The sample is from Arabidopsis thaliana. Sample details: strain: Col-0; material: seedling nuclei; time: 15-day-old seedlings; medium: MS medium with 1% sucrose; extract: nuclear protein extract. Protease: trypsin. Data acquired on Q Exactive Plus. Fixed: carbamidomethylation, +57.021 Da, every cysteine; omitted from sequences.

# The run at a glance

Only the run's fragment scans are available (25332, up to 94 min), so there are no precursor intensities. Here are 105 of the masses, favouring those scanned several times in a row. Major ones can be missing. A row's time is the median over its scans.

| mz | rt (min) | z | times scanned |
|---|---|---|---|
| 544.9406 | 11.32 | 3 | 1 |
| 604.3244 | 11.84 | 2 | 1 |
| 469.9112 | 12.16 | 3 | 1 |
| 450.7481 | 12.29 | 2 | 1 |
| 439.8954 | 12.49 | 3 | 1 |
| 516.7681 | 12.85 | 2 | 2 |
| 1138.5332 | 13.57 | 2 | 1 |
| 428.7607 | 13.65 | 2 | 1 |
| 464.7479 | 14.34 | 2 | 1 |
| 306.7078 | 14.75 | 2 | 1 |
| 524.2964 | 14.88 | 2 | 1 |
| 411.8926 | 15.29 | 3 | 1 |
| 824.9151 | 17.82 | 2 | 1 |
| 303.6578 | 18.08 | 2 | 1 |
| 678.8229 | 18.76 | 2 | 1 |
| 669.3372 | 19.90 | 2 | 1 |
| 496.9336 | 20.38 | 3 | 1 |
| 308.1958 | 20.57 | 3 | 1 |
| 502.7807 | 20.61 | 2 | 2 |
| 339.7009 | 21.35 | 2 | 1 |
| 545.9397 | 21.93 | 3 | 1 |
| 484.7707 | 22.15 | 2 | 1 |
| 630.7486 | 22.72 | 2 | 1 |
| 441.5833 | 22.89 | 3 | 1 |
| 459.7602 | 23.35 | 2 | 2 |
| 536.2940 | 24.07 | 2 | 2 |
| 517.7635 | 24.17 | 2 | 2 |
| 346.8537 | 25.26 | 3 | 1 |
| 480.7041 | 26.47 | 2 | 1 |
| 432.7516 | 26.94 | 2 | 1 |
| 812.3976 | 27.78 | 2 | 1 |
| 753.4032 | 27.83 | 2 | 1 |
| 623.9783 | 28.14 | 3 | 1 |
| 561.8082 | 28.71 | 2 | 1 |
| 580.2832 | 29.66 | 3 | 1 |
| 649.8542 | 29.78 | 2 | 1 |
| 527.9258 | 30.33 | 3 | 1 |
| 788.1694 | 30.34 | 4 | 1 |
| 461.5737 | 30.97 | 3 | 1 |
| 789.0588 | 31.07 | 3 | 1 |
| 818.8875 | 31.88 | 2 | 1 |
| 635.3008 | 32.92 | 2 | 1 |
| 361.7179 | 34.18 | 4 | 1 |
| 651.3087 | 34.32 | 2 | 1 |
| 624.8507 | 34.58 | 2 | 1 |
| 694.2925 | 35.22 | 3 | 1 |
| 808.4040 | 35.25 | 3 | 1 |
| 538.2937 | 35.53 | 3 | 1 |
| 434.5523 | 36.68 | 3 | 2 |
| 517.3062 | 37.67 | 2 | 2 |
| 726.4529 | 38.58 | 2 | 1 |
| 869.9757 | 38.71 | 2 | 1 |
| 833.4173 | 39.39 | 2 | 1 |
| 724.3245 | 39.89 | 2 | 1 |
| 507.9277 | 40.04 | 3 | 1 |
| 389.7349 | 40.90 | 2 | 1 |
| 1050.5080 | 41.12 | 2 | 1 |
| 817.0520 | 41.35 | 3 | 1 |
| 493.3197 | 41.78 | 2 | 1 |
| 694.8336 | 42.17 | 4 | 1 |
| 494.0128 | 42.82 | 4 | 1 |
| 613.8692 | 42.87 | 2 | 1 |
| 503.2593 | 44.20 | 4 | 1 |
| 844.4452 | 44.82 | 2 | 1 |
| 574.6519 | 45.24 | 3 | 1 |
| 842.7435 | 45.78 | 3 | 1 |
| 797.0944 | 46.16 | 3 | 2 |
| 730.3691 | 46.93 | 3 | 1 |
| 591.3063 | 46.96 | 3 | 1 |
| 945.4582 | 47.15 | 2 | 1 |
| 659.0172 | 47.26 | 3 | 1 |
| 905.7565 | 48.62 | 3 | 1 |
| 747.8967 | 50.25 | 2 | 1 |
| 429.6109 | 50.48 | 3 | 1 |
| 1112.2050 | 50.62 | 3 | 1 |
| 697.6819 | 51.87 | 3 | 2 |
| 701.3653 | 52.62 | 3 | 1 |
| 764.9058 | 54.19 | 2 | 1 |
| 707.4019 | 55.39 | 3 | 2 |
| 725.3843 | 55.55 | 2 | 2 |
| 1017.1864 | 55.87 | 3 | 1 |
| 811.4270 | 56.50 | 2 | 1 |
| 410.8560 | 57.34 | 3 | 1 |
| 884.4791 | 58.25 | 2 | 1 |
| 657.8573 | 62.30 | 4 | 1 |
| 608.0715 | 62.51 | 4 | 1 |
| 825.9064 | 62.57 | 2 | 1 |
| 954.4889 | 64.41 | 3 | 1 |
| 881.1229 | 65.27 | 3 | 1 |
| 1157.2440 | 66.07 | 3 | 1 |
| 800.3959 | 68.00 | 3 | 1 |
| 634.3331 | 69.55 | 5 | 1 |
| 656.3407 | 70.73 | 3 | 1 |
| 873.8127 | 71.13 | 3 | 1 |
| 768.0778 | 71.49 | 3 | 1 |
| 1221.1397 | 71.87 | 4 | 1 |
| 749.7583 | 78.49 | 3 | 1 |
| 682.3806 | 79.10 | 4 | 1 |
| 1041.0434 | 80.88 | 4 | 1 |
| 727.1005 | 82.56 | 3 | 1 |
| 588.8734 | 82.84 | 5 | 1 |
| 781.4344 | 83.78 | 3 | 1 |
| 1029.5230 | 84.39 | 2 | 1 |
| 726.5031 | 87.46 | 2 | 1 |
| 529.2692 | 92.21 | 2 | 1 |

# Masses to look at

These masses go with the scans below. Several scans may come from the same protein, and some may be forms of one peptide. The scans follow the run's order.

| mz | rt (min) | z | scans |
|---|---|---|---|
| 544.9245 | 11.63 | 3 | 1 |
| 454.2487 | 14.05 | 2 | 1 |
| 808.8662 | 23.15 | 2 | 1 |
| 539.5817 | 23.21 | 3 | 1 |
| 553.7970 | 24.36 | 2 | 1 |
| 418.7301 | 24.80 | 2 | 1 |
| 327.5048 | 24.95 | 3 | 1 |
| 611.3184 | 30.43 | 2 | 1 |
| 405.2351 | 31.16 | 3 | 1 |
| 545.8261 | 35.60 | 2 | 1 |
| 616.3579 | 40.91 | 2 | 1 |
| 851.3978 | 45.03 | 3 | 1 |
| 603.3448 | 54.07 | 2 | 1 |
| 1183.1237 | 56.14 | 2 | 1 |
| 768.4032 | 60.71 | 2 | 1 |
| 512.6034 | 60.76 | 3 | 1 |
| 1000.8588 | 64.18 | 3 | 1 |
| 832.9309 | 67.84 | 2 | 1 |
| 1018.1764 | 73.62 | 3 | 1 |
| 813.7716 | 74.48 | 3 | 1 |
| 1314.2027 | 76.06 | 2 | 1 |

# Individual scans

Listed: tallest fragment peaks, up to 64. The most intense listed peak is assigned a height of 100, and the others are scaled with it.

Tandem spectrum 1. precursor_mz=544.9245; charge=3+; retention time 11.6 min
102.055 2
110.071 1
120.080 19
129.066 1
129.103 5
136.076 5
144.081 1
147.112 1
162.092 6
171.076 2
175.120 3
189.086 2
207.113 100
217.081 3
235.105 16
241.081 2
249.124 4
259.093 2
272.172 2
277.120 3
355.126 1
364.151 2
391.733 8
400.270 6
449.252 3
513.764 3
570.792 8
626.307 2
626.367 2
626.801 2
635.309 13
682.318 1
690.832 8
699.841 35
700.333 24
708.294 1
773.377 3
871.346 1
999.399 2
ID: SFEENEDRPEKPR
Confidence: 0.99
From: Protein HEAT-STRESS-ASSOCIATED 32 (HSA32, Q8GWL1)
Peak assignments: a2 207.113; y11²⁺ 699.841; immonium F 120.080; b2 235.105; y10²⁺ 635.309; y9²⁺ 570.792; y6²⁺ 391.733; y11-H2O²⁺ 690.832; y3 400.270; int FE-CO 249.124; y1 175.120; y7²⁺ 449.252; y12²⁺ 773.377; int FE 277.120; y8²⁺ 513.764; immonium E 102.055; y2 272.172; b3 364.151; y10-NH3²⁺ 626.801; y5 626.367; int EE-H2O 241.081; y10-H2O²⁺ 626.307; int EE 259.093

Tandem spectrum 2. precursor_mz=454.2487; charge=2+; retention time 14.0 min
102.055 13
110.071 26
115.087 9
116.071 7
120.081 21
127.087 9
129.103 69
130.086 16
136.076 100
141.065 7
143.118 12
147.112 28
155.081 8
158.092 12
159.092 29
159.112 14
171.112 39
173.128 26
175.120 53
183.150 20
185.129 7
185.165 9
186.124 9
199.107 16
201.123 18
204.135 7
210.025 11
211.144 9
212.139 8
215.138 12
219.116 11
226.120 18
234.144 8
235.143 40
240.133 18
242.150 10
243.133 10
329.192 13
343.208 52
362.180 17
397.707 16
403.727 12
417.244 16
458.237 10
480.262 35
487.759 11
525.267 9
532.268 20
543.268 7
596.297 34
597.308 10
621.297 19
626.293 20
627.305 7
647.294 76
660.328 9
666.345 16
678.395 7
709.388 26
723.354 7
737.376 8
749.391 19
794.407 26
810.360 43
ID: TPIAGYASK
Confidence: 0.99
From: Porphobilinogen deaminase, chloroplastic (HEMC, Q43316)
Peak assignments: immonium Y 136.076; y1-H2O 129.103; a2 171.112; y6 596.297; y1 147.112; y7 709.388; b2 199.107; y1-NH3 130.086; y8²⁺ 403.727; int IAG 242.150; y5 525.267; y2 234.144

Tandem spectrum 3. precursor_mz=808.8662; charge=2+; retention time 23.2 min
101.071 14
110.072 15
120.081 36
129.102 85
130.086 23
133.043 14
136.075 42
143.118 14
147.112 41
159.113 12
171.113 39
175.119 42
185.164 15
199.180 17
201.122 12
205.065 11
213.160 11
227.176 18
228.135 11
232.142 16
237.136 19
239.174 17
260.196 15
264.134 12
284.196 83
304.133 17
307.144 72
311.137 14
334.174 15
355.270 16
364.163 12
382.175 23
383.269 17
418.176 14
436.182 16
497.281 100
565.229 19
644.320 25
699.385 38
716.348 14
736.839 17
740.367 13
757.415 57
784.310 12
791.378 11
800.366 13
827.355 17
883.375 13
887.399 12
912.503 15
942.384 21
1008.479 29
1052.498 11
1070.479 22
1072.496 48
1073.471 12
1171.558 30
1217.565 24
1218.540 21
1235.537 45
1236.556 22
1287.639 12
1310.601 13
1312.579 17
ID: SGPSAFKDYVEECK
Confidence: 0.99
From: Protein HEAT-STRESS-ASSOCIATED 32 (HSA32, Q8GWL1)
Peak assignments: y1-H2O 129.102; y2 307.144; immonium Y 136.075; y1 147.112; immonium F 120.081; y9 1217.565; y1-NH3 130.086; b5-H2O 382.175; y8 1070.479; y7 942.384; y4 565.229; y12²⁺ 736.839; y6 827.355; y3 436.182; y3-H2O 418.176; b4-H2O 311.137; immonium C(cam) 133.043; b12 1310.601; parent-NH3²⁺ 800.366; b10 1052.498
Probably mixed in: VALVYGQM[Oxidation]NEPPGAR [z=2] - b2 171.113; y1 175.119; b3 284.196; y5 497.281; y7 740.367; y8 887.399; y11 1235.537

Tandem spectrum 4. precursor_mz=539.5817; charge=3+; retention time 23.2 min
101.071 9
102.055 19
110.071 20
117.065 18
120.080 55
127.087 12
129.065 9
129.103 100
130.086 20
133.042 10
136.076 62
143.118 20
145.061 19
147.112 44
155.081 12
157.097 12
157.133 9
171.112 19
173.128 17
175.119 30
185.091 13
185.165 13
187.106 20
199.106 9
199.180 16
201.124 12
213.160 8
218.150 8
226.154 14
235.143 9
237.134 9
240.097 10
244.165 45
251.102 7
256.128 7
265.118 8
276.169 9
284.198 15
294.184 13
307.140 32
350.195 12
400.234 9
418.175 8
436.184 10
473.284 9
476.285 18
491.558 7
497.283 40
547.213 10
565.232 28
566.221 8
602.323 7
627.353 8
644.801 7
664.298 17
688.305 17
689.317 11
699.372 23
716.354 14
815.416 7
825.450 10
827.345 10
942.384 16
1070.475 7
The same neutral mass as scan 3, in a different charge state and at about the same time. Shared peaks include that scan's y1, y2, y3, y4, y6, y7 and y8.
ID: SGPSAFKDYVEECK
Confidence: 0.99
From: Protein HEAT-STRESS-ASSOCIATED 32 (HSA32, Q8GWL1)
Peak assignments: y1-H2O 129.103; immonium Y 136.076; immonium F 120.080; y1 147.112; y2 307.140; y4 565.232; y1-NH3 130.086; immonium E 102.055; b2 145.061; a2 117.065; y11²⁺ 688.305; y5 664.298; y7 942.384; immonium C(cam) 133.042; y6 827.345; y3 436.184; y4-H2O 547.213; y3-H2O 418.175; int PSA 256.128; y12³⁺ 491.558; y8 1070.475; y10²⁺ 644.801

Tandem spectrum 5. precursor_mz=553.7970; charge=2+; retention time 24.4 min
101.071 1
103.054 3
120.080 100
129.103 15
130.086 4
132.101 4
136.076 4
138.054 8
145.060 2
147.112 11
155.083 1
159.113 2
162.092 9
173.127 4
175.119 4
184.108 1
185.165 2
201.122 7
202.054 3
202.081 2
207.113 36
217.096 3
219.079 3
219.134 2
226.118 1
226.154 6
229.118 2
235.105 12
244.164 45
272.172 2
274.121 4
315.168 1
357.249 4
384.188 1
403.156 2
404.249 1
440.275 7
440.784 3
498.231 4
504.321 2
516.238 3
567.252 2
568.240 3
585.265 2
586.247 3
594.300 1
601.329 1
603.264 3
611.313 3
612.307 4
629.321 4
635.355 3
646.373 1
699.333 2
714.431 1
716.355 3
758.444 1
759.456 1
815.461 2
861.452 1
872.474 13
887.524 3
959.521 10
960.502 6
ID: FSGGSNSLIPK
Confidence: 0.99
From: Protein HEAT-STRESS-ASSOCIATED 32 (HSA32, Q8GWL1)
Peak assignments: immonium F 120.080; y2 244.164; a2 207.113; y1-H2O 129.103; y9 872.474; b2 235.105; y1 147.112; y10 959.521; int SL 201.122; y2-H2O 226.154; y3 357.249; y1-NH3 130.086; int SL-CO 173.127; b3-H2O 274.121; b2-H2O 217.096; int SN 202.081; int SG 145.060; y8 815.461; int NSL 315.168; y7 758.444

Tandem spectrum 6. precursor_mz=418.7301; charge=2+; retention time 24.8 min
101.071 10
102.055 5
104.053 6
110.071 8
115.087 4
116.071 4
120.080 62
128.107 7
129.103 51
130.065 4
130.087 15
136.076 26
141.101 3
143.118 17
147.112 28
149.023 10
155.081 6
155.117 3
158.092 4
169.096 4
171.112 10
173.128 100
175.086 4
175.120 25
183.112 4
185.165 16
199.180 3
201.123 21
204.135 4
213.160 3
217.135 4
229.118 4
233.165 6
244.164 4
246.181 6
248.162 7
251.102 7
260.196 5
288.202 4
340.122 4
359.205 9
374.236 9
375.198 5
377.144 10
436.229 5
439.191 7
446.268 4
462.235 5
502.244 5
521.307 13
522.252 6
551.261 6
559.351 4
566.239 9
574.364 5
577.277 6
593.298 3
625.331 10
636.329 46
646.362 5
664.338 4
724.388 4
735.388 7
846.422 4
ID: TVDFGGLK
Confidence: 0.90
Not ruled out: LSDGGFLK - 0.10
Another sequence also explains some of the peaks.
From: Transmembrane protein (At3g27030, F4JEW3)
Peak assignments (first sequence): a2 173.128; immonium F 120.080; y1-H2O 129.103; y6 636.329; y1 147.112; b2 201.123; int GL-CO 143.118; y1-NH3 130.087; y5 521.307; int DFGG 377.144; int GL 171.112; y4 374.236; y2 260.196; int FGGL 375.198; b2-H2O 183.112

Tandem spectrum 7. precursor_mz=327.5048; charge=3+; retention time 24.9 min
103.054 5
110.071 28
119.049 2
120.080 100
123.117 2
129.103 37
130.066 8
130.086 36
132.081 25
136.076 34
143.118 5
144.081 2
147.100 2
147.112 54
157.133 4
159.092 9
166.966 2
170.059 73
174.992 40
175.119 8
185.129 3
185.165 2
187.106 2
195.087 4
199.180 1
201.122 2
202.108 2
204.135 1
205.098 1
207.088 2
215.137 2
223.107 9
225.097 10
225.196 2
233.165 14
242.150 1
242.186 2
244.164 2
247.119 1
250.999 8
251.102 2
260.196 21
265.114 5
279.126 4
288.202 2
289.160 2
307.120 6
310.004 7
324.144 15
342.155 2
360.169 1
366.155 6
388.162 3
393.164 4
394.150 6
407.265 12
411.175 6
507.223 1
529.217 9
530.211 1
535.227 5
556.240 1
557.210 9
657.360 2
ID: WHSYFIK
Confidence: 0.99
From: Probable pyridoxal 5'-phosphate synthase subunit PDX2 (PDX2, Q8LAD0)
Peak assignments: immonium F 120.080; y1 147.112; y1-H2O 129.103; y1-NH3 130.086; immonium Y 136.076; immonium H 110.071; y2 260.196; b2 324.144; y3 407.265; int HS 225.097; int SY-CO 223.107; immonium W 159.092; b3 411.175; int HSYF 535.227; b3-H2O 393.164; int HSY 388.162; y2-H2O 242.186; int SY 251.102; int HS-H2O 207.088; y5 657.360; y3²⁺ 204.135

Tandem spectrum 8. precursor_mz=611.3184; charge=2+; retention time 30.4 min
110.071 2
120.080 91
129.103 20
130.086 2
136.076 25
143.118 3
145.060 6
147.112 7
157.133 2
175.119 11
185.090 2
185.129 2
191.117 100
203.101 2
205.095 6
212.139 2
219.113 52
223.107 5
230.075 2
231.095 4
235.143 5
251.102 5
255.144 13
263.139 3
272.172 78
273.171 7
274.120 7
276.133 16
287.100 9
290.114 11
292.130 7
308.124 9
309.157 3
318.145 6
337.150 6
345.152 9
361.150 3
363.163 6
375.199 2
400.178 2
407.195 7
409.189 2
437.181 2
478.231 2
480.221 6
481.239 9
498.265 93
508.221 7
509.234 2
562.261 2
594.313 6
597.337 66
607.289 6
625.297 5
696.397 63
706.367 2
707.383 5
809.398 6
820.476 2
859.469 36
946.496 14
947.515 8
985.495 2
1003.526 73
ID: AFGSYVVPEPR
Confidence: 0.99
From: Protein HEAT-STRESS-ASSOCIATED 32 (HSA32, Q8GWL1)
Peak assignments: a2 191.117; y4 498.265; immonium F 120.080; y2 272.172; y9 1003.526; y5 597.337; y6 696.397; b2 219.113; y7 859.469; immonium Y 136.076; b3 276.133; y8 946.496; y2-NH3 255.144; int GSY-H2O 290.114; y1 175.119; b4-H2O 345.152; y4-NH3 481.239; int GSY 308.124; int GSYV 407.195; int FGS-H2O 274.120; int FGS 292.130; b5-H2O 508.221; int GS 145.060; int FG 205.095; b4 363.163; b6-H2O 607.289; int SY 251.102; int SY-CO 223.107; int YV-CO 235.143; b6 625.297; int YV 263.139; y9-H2O 985.495; b7-H2O 706.367

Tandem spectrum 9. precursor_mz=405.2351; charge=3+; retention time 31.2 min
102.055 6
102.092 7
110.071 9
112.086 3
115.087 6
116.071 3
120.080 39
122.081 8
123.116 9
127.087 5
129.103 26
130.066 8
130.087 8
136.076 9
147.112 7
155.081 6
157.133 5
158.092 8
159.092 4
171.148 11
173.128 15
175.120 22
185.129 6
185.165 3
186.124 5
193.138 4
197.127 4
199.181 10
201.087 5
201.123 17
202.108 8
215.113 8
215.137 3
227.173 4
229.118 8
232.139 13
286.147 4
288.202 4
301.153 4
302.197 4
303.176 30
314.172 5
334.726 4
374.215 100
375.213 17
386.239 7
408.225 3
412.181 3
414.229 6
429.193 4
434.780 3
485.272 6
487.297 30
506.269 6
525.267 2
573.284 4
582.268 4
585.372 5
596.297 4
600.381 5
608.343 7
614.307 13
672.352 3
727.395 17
ID: GKDLAELIAAGR
Confidence: 0.99
From: Large ribosomal subunit protein P2y (RPP2B, Q9SLF7) (or a close relative)
Peak assignments: y4 374.215; y3 303.176; y5 487.297; y1 175.120; int DL-CO 201.123; b7 727.395; b6 614.307; y2 232.139; int LI-CO 199.181; y1-NH3 158.092; y2-NH3 215.113; int DL 229.118; a4 386.239; b5 485.272; immonium E 102.055; b4 414.229; y10-NH3²⁺ 506.269; int LA 185.129; y6 600.381; b2 186.124; int LA-CO 157.133; int LAE 314.172; int AE 201.087; b6-H2O 596.297; y3-NH3 286.147; int DLAE 429.193; int LI 227.173; b3 301.153; immonium R-NH3 112.086

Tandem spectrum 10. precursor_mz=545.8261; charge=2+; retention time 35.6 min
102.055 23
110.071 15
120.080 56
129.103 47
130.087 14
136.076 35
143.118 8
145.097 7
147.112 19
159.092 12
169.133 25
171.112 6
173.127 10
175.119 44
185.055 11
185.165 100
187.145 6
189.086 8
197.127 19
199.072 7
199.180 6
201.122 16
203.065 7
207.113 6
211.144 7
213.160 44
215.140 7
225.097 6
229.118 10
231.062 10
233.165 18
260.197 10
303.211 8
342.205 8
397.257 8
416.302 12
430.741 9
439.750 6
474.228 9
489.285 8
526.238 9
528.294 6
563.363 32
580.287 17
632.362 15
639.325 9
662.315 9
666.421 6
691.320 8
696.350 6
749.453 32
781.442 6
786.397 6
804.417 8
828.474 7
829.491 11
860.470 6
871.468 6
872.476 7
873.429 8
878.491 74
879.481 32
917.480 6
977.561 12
ID: LVEWFIKR
Confidence: 0.99
From: Protein HEAT-STRESS-ASSOCIATED 32 (HSA32, Q8GWL1)
Peak assignments: a2 185.165; y6 878.491; immonium F 120.080; b2 213.160; y1 175.119; y4 563.363; y5 749.453; immonium E 102.055; int VE-CO 201.122; y3 416.302; immonium W 159.092; y7 977.561; int VE 229.118; y6-H2O²⁺ 430.741; b3 342.205; y7²⁺ 489.285; y2 303.211; y6-H2O 860.470; y6²⁺ 439.750

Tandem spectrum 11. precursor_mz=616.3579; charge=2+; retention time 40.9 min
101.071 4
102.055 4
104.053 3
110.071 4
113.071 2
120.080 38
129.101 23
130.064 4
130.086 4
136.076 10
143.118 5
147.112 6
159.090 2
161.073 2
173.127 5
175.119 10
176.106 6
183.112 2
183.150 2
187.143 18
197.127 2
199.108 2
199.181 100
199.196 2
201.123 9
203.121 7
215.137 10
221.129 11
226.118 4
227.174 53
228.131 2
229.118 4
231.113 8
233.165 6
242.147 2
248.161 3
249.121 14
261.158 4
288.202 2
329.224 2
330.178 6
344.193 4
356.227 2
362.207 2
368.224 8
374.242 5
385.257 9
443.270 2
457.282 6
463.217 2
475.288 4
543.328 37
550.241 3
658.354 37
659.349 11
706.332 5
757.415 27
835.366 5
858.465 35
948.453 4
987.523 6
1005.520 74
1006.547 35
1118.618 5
ID: IIFTVDGTPIR
Confidence: 0.99
From: Xyloglucan endotransglucosylase/hydrolase protein 22 (XTH22, Q38857)
Peak assignments: a2 199.181; y9 1005.520; b2 227.174; immonium F 120.080; y5 543.328; y6 658.354; y8 858.465; y7 757.415; int FT 249.121; int FT-CO 221.129; y1 175.119; y3 385.257; int TV 201.123; y3-NH3 368.224; int FT-H2O 231.113; int IF-CO 233.165; b4-H2O 457.282; y9-H2O 987.523; int TV-CO 173.127; b3 374.242; y10 1118.618; int IFT-H2O 344.193; int IF 261.158; b4 475.288; y2 288.202; int FTVD 463.217; b3-H2O 356.227; int TP 199.108; int IFT 362.207; int TV-H2O 183.112

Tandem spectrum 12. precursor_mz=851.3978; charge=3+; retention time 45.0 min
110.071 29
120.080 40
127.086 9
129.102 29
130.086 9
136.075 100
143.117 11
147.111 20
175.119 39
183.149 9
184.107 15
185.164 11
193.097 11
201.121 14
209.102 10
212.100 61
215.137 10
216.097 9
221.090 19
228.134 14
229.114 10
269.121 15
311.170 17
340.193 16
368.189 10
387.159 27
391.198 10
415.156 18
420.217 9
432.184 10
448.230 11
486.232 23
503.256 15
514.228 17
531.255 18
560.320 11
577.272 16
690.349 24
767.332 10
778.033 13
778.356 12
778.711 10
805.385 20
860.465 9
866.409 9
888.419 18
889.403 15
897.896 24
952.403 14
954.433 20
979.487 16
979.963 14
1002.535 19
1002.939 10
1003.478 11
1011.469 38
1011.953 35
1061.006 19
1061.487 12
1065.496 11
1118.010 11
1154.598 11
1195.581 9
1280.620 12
ID: YGPNVNLYVDHSQIM[Oxidation]DLECLR
Confidence: 0.99
From: Protein HEAT-STRESS-ASSOCIATED 32 (HSA32, Q8GWL1)
Peak assignments: immonium Y 136.075; int PN 212.100; y1 175.119; y16²⁺ 1011.469; immonium H 110.071; y5 690.349; y14²⁺ 897.896; y15²⁺ 954.433; y6 805.385; b2 221.090; y17²⁺ 1061.006; b4-NH3 415.156; b5 531.255; y7-CH4SO 888.419; b5-NH3 514.228; int PNV 311.170; y4 577.272; int PN-CO 184.107; a5 503.256; int GPN 269.121; y14-NH3²⁺ 889.403; b17-NH3²⁺ 979.963; int DL-CO 201.121; int NL 228.134; y7 952.403; y19³⁺ 778.033; y10 1280.620; y18²⁺ 1118.010; y3 448.230; a2 193.097; b9-NH3 1003.478; y8 1065.496; int DL 229.114; int GPNV 368.189; y16-NH3²⁺ 1002.939; b4 432.184; int SQ 216.097

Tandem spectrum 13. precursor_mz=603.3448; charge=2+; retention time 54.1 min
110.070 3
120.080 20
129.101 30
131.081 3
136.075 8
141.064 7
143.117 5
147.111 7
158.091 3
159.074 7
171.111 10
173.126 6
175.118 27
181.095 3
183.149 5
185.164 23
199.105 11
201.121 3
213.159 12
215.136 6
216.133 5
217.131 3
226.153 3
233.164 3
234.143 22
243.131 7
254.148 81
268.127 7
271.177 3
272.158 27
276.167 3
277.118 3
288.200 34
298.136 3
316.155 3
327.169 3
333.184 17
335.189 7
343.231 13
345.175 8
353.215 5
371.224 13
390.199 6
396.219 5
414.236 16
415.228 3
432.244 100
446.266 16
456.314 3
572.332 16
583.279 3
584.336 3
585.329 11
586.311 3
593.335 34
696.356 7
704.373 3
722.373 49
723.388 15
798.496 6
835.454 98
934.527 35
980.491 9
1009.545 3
ID: GTLVLEFLGTR
Confidence: 0.90
From: Protein RISC-INTERACTING CLEARING 3'-5' EXORIBONUCLEASE 2 (RICE2, Q9FNG3)
Peak assignments: y7 835.454; b3-H2O 254.148; y6 722.373; y8 934.527; y5 593.335; y1 175.118; b3 272.158; immonium F 120.080; y3 333.184; y4 446.266; a4 343.231; b4 371.224; int LG 171.111; int LE 243.131; b2-H2O 141.064; b2 159.074; int TL 215.136; int LEF 390.199; int LG-CO 143.117; b4-H2O 353.215; y3-NH3 316.155; y2 276.167; y6-H2O 704.373; y1-NH3 158.091; a2 131.081

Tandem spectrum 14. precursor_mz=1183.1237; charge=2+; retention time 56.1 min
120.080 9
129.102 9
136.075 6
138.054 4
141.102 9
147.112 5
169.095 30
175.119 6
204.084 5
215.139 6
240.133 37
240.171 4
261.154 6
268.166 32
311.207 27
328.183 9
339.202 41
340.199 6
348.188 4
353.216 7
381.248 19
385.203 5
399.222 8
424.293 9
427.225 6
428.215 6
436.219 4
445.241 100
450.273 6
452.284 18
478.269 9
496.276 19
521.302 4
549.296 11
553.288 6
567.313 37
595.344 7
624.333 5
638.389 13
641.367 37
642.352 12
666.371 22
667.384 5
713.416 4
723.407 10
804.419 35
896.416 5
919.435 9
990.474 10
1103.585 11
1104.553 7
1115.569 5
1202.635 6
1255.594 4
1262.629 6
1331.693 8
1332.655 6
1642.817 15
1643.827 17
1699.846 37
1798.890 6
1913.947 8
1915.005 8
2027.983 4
ID: APAVLDVGPDVEVLADYPVPSNK
Confidence: 0.99
From: Probable pyridoxal 5'-phosphate synthase subunit PDX2 (PDX2, Q8LAD0)
Peak assignments: y4 445.241; b4 339.202; y16 1699.846; b6 567.313; b3 240.133; y6 641.367; y7 804.419; int PAV 268.166; b2 169.095; a4 311.207; b7 666.371; int PAVL 381.248; int PAVLD 496.276; b5 452.284; y15 13C 1643.827; y15 1642.817; y10 1103.585; b6-H2O 549.296; y9 990.474; b8 723.407; a2 141.102; y1-H2O 129.102; y8 919.435; int VLD 328.183; a5 424.293; y18 1913.947; int AVLD 399.222; y12 1331.693; int PAVLDV 595.344; y4-NH3 428.215; y17 1798.890; y4-H2O 427.225; y2 261.154; immonium Y 136.075; y11 1202.635; y6-NH3 624.333; y1 147.112; int LDVG 385.203; y3 348.188

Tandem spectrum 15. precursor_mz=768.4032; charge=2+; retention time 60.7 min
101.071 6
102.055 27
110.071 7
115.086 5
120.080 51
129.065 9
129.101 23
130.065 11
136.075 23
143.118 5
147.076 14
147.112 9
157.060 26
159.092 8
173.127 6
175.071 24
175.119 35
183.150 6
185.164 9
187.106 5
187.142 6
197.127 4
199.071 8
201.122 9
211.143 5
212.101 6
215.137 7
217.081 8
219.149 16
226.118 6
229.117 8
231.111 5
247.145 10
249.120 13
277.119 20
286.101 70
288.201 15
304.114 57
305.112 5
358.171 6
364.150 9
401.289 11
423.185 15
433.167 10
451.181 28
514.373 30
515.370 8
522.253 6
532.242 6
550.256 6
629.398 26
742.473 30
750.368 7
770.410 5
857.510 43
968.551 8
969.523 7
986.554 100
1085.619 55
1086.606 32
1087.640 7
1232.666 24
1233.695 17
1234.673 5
ID: SSEFVEDIDLLIR
Confidence: 0.99
From: Protein HEAT-STRESS-ASSOCIATED 32 (HSA32, Q8GWL1)
Peak assignments: y8 986.554; b3-H2O 286.101; b3 304.114; y9 1085.619; immonium F 120.080; y7 857.510; y1 175.119; y4 514.373; y6 742.473; b4 451.181; immonium E 102.055; b2-H2O 157.060; y5 629.398; b2 175.071; int EF 277.119; int FV-CO 219.149; a4 423.185; y2 288.201; a2 147.076; y3 401.289; int FV 247.145; b4-H2O 433.167; int VE-CO 201.122; int SEF 364.150; int VE 229.117; y8-H2O 968.551; int SE 217.081; int SE-H2O 199.071; y8-NH3 969.523; a5 522.253; b5-H2O 532.242; b5 550.256

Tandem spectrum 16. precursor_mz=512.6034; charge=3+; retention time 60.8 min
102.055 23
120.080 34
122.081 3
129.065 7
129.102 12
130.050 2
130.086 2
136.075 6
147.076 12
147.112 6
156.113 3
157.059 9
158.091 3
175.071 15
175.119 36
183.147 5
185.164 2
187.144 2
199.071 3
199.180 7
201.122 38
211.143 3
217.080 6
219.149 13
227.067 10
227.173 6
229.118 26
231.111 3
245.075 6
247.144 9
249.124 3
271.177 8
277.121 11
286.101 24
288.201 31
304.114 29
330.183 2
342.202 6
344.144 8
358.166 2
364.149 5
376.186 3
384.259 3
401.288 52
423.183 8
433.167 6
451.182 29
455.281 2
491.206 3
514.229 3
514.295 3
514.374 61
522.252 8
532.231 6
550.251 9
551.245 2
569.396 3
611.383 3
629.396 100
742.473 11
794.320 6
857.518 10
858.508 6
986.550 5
Same neutral mass as scan 15, at another charge and at about the same time. The peaks in common include scan 15's y1, y2, y3, y4, y5, y6, y7 and y8.
ID: SSEFVEDIDLLIR
Confidence: 0.99
From: Protein HEAT-STRESS-ASSOCIATED 32 (HSA32, Q8GWL1)
Peak assignments: y5 629.396; y4 514.374; y3 401.288; int VE-CO 201.122; y1 175.119; immonium F 120.080; y2 288.201; b4 451.182; b3 304.114; int VE 229.118; b3-H2O 286.101; immonium E 102.055; b2 175.071; int FV-CO 219.149; a2 147.076; int EF 277.121; y6 742.473; y7 857.518; int ED-H2O 227.067; b5 550.251; int FV 247.144; b2-H2O 157.059; y2-NH3 271.177; int VED 344.144; a5 522.252; int IDL 342.202; b4-H2O 433.167; int ED 245.075; b7 794.320; int SE 217.080; int SEF 364.149; y8 986.550; int EFV 376.186; y3-NH3 384.259; y5-H2O 611.383; y1-NH3 158.091; int SE-H2O 199.071; int EF-CO 249.124

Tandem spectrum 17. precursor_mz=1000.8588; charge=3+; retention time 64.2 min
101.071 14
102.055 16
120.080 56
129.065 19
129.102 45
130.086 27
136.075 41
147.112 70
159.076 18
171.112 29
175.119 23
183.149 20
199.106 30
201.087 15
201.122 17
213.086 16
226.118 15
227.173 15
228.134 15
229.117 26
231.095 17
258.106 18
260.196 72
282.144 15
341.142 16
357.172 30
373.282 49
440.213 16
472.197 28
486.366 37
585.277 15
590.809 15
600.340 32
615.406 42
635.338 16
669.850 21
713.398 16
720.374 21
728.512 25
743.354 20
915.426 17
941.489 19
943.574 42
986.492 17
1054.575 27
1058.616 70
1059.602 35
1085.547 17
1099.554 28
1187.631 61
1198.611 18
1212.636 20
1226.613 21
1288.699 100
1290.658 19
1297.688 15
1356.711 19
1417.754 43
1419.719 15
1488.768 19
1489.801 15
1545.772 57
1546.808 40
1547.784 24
ID: ASPTTGDIKDILGSVGAETEDSQIELLLK
Confidence: 0.99
From: a variant or close relative of Large ribosomal subunit protein P2y (RPP2B, Q9SLF7)
Peak assignments: y11 1288.699; y2 260.196; y9 1058.616; y1 147.112; y10 1187.631; y14 1545.772; y3 373.282; y1-H2O 129.102; y12 1417.754; y5 615.406; y8 943.574; y4 486.366; int PT 199.106; b4 357.172; int LG 171.112; b11 1099.554; y1-NH3 130.086; int DI 229.117; b14-H2O²⁺ 669.850; b8 743.354; b12 1212.636; b14 1356.711; int GA 129.065; y13 1488.768; int GAE 258.106; b2 159.076; b10 986.492; int DI-CO 201.122; int ET 231.095; b13²⁺ 635.338; int ET-H2O 213.086; b5-H2O 440.213; immonium E 102.055; a3 228.134; int IL 227.173; int AE 201.087; immonium Q 101.071

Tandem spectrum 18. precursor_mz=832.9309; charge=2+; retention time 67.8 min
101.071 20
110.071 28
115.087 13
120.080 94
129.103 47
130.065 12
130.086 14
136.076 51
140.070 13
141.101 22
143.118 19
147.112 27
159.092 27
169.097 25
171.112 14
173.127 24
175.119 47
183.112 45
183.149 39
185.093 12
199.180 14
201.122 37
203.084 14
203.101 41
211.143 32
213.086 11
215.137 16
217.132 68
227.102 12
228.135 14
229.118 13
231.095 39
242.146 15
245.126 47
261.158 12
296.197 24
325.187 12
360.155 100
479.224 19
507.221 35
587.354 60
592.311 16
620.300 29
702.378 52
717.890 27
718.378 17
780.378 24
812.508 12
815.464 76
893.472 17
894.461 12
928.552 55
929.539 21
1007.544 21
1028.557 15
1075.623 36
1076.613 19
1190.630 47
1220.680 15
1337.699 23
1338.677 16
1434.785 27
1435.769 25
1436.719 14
ID: TEPFDFLIDGELIR
Confidence: 0.99
From: Ribosome biogenesis protein WDR12 homolog (WDR12, Q9LF27)
Peak assignments: int PFD 360.155; immonium F 120.080; y7 815.464; y5 587.354; y8 928.552; y6 702.378; y1 175.119; y10 1190.630; a2 203.101; b2 231.095; y9 1075.623; y12 1434.785; y12²⁺ 717.890; y11 1337.699; b2-H2O 213.086

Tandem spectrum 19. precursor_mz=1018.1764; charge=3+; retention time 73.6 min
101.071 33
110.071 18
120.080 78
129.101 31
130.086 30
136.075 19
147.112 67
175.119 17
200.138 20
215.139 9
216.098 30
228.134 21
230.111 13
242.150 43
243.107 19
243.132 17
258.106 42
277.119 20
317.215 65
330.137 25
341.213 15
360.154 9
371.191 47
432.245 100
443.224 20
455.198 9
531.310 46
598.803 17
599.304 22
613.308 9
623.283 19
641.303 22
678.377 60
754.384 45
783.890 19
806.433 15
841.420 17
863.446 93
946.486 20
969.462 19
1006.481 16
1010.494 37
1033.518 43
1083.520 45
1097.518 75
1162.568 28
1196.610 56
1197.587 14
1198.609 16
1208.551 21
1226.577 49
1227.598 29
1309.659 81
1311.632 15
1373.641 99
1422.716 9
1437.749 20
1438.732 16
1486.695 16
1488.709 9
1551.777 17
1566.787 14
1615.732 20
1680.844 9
ID: GPHYSVLSQNLLQEIFESM[Oxidation]GQFVDGLK
Confidence: 0.99
From: Protein HEAT-STRESS-ASSOCIATED 32 (HSA32, Q8GWL1)
Peak assignments: y4 432.245; y12 1373.641; y8 863.446; b12 1309.659; immonium F 120.080; y10 1097.518; y1 147.112; y3 317.215; y6 678.377; b11 1196.610; y11 1226.577; int LQE 371.191; y5 531.310; b7 754.384; b10 1083.520; y18-H2O²⁺ 1033.518; int LQ 242.150; int QE 258.106; y9 1010.494; immonium Q 101.071; y1-H2O 129.101; y1-NH3 130.086; int SQ 216.098; y11-CH4SO 1162.568; int SQN 330.137; b6 641.303; b11²⁺ 13C 599.304; int NL 228.134; y11-H2O 1208.551; b13 1437.749; y14 1615.732; int LSQN 443.224; int NL-CO 200.138; int FE 277.119; b14²⁺ 783.890; immonium Y 136.075; b9 969.462; int QN 243.107; b6-H2O 623.283; immonium H 110.071; b8 841.420; b11²⁺ 598.803; int EI 243.132; y13 1486.695; y7 806.433; y21-H2O²⁺ 1197.587; b14 1566.787; int QE-CO 230.111; a6 613.308; int EI-CO 215.139; b4 455.198; y13-CH4SO 1422.716

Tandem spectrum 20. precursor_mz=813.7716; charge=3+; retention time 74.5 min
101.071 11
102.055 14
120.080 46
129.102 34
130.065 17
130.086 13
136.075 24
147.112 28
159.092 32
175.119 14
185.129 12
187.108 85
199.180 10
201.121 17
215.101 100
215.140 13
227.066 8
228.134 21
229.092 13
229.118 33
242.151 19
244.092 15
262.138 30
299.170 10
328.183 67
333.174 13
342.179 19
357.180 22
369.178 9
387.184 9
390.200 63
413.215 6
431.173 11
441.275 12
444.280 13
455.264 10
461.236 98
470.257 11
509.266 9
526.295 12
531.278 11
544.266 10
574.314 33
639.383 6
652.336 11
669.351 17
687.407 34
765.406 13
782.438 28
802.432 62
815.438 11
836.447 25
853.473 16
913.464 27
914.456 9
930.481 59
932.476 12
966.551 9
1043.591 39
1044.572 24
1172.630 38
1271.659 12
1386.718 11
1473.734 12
ID: DVILNNLALSDVELQDLIAGADK
Confidence: 0.99
From: Thylakoid lumenal 19 kDa protein, chloroplastic (At3g63540, P82658)
Peak assignments: b2 215.101; y5 461.236; a2 187.108; b3 328.183; y4 390.200; y8 802.432; y9 930.481; y10 1043.591; y11 1172.630; y1-H2O 129.102; y7 687.407; int VE 229.118; y6 574.314; y2 262.138; b7 782.438; y1 147.112; y9-NH3 913.464; b8-NH3 836.447; int LN 228.134; int LQ 242.151; int LS 201.121; b6 669.351; b8 853.473; int QD 244.092; immonium E 102.055; y3 333.174; int NN 229.092; b7-NH3 765.406; y1-NH3 130.086; y14 1473.734; int LA 185.129; b4 441.275; y12 1271.659; y13 1386.718; int SDVE 431.173; int VELQ 470.257; b6-NH3 652.336; immonium Q 101.071; int NLA 299.170; b9 966.551; int ALSD 387.184; int NNLA 413.215

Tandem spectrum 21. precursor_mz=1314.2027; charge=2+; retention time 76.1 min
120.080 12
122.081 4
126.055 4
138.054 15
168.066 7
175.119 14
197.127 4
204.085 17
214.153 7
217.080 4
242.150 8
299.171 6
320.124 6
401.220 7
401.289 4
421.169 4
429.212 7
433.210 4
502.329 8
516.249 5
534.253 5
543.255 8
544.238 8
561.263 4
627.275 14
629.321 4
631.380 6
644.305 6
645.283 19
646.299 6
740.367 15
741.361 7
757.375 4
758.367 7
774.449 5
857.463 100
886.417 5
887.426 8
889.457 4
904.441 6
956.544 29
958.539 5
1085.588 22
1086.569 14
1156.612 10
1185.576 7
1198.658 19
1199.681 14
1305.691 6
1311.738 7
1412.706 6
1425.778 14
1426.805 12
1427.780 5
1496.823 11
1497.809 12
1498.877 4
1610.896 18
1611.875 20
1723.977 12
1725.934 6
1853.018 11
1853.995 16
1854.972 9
ID: QLGFDTIELNANLLEVPEETLLR
Confidence: 0.99
From: Protein HEAT-STRESS-ASSOCIATED 32 (HSA32, Q8GWL1)
Peak assignments: y7 857.463; y8 956.544; y9 1085.588; y10 1198.658; b6-NH3 645.283; y14 1610.896; y1 175.119; y12 1425.778; immonium F 120.080; y15 1723.977; y16 1853.018; y13 1496.823; y20-NH3²⁺ 1156.612; y4 502.329; b2 242.150; b5-H2O 543.255; b8-NH3 887.426; b5-NH3 544.238; a2 214.153; y11 1311.738; b4-NH3 429.212; b7-NH3 758.367; b11-NH3 1185.576; b13-NH3 1412.706; parent-NH3²⁺ 1305.691; int GFD 320.124; b3 299.171; b6-H2O 644.305; y5 631.380; b8 904.441; b8-H2O 886.417; int GFDT 421.169; int VP 197.127; b5 561.263; int LGFD 433.210; y3 401.289; b7-H2O 757.375; int DT 217.080

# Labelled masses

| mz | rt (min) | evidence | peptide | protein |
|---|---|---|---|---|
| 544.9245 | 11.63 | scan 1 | SFEENEDRPEKPR | HSA32 |
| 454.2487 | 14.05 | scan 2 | TPIAGYASK | HEMC |
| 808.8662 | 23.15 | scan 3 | SGPSAFKDYVEECK | HSA32 |
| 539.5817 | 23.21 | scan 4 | SGPSAFKDYVEECK | HSA32 |
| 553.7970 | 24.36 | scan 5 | FSGGSNSLIPK | HSA32 |
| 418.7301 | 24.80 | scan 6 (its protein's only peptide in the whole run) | TVDFGGLK | Transmembrane protein (F4JEW3) (rests on one peptide) |
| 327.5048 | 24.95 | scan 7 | WHSYFIK | PDX2 |
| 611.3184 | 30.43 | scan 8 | AFGSYVVPEPR | HSA32 |
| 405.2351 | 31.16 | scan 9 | GKDLAELIAAGR | RPP2B (or a close relative) |
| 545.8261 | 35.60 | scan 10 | LVEWFIKR | HSA32 |
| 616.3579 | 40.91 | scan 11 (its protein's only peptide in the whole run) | IIFTVDGTPIR | XTH22 (rests on one peptide) |
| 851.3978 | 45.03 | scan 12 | YGPNVNLYVDHSQIM[Oxidation]DLECLR | HSA32 |
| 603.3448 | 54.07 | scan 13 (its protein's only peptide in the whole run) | GTLVLEFLGTR | RICE2 (rests on one peptide) |
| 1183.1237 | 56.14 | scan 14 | APAVLDVGPDVEVLADYPVPSNK | PDX2 |
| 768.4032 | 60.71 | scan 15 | SSEFVEDIDLLIR | HSA32 |
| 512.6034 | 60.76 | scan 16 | SSEFVEDIDLLIR | HSA32 |
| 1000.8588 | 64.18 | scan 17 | ASPTTGDIKDILGSVGAETEDSQIELLLK | a variant or close relative of RPP2B |
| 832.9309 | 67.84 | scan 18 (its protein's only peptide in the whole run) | TEPFDFLIDGELIR | WDR12 (rests on one peptide) |
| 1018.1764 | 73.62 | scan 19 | GPHYSVLSQNLLQEIFESM[Oxidation]GQFVDGLK | HSA32 |
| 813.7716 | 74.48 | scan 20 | DVILNNLALSDVELQDLIAGADK | At3g63540 |
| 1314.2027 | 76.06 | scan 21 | QLGFDTIELNANLLEVPEETLLR | HSA32 |

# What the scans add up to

- Scans 1, 3, 4, 5, 8, 10, 12, 15, 16, 19 and 21: 9 peptides of Protein HEAT-STRESS-ASSOCIATED 32 (HSA32, Q8GWL1). These scans cover residues 9-21, 30-67, 96-132, 163-186 and 239-267 of its 286 residues.
- Scans 7 and 14: 2 peptides of Probable pyridoxal 5'-phosphate synthase subunit PDX2 (PDX2, Q8LAD0). These scans cover residues 144-166 and 211-217 of its 255 residues.
- Scans 9 and 17: 2 peptides of Large ribosomal subunit protein P2y (RPP2B, Q9SLF7) or of its close relatives.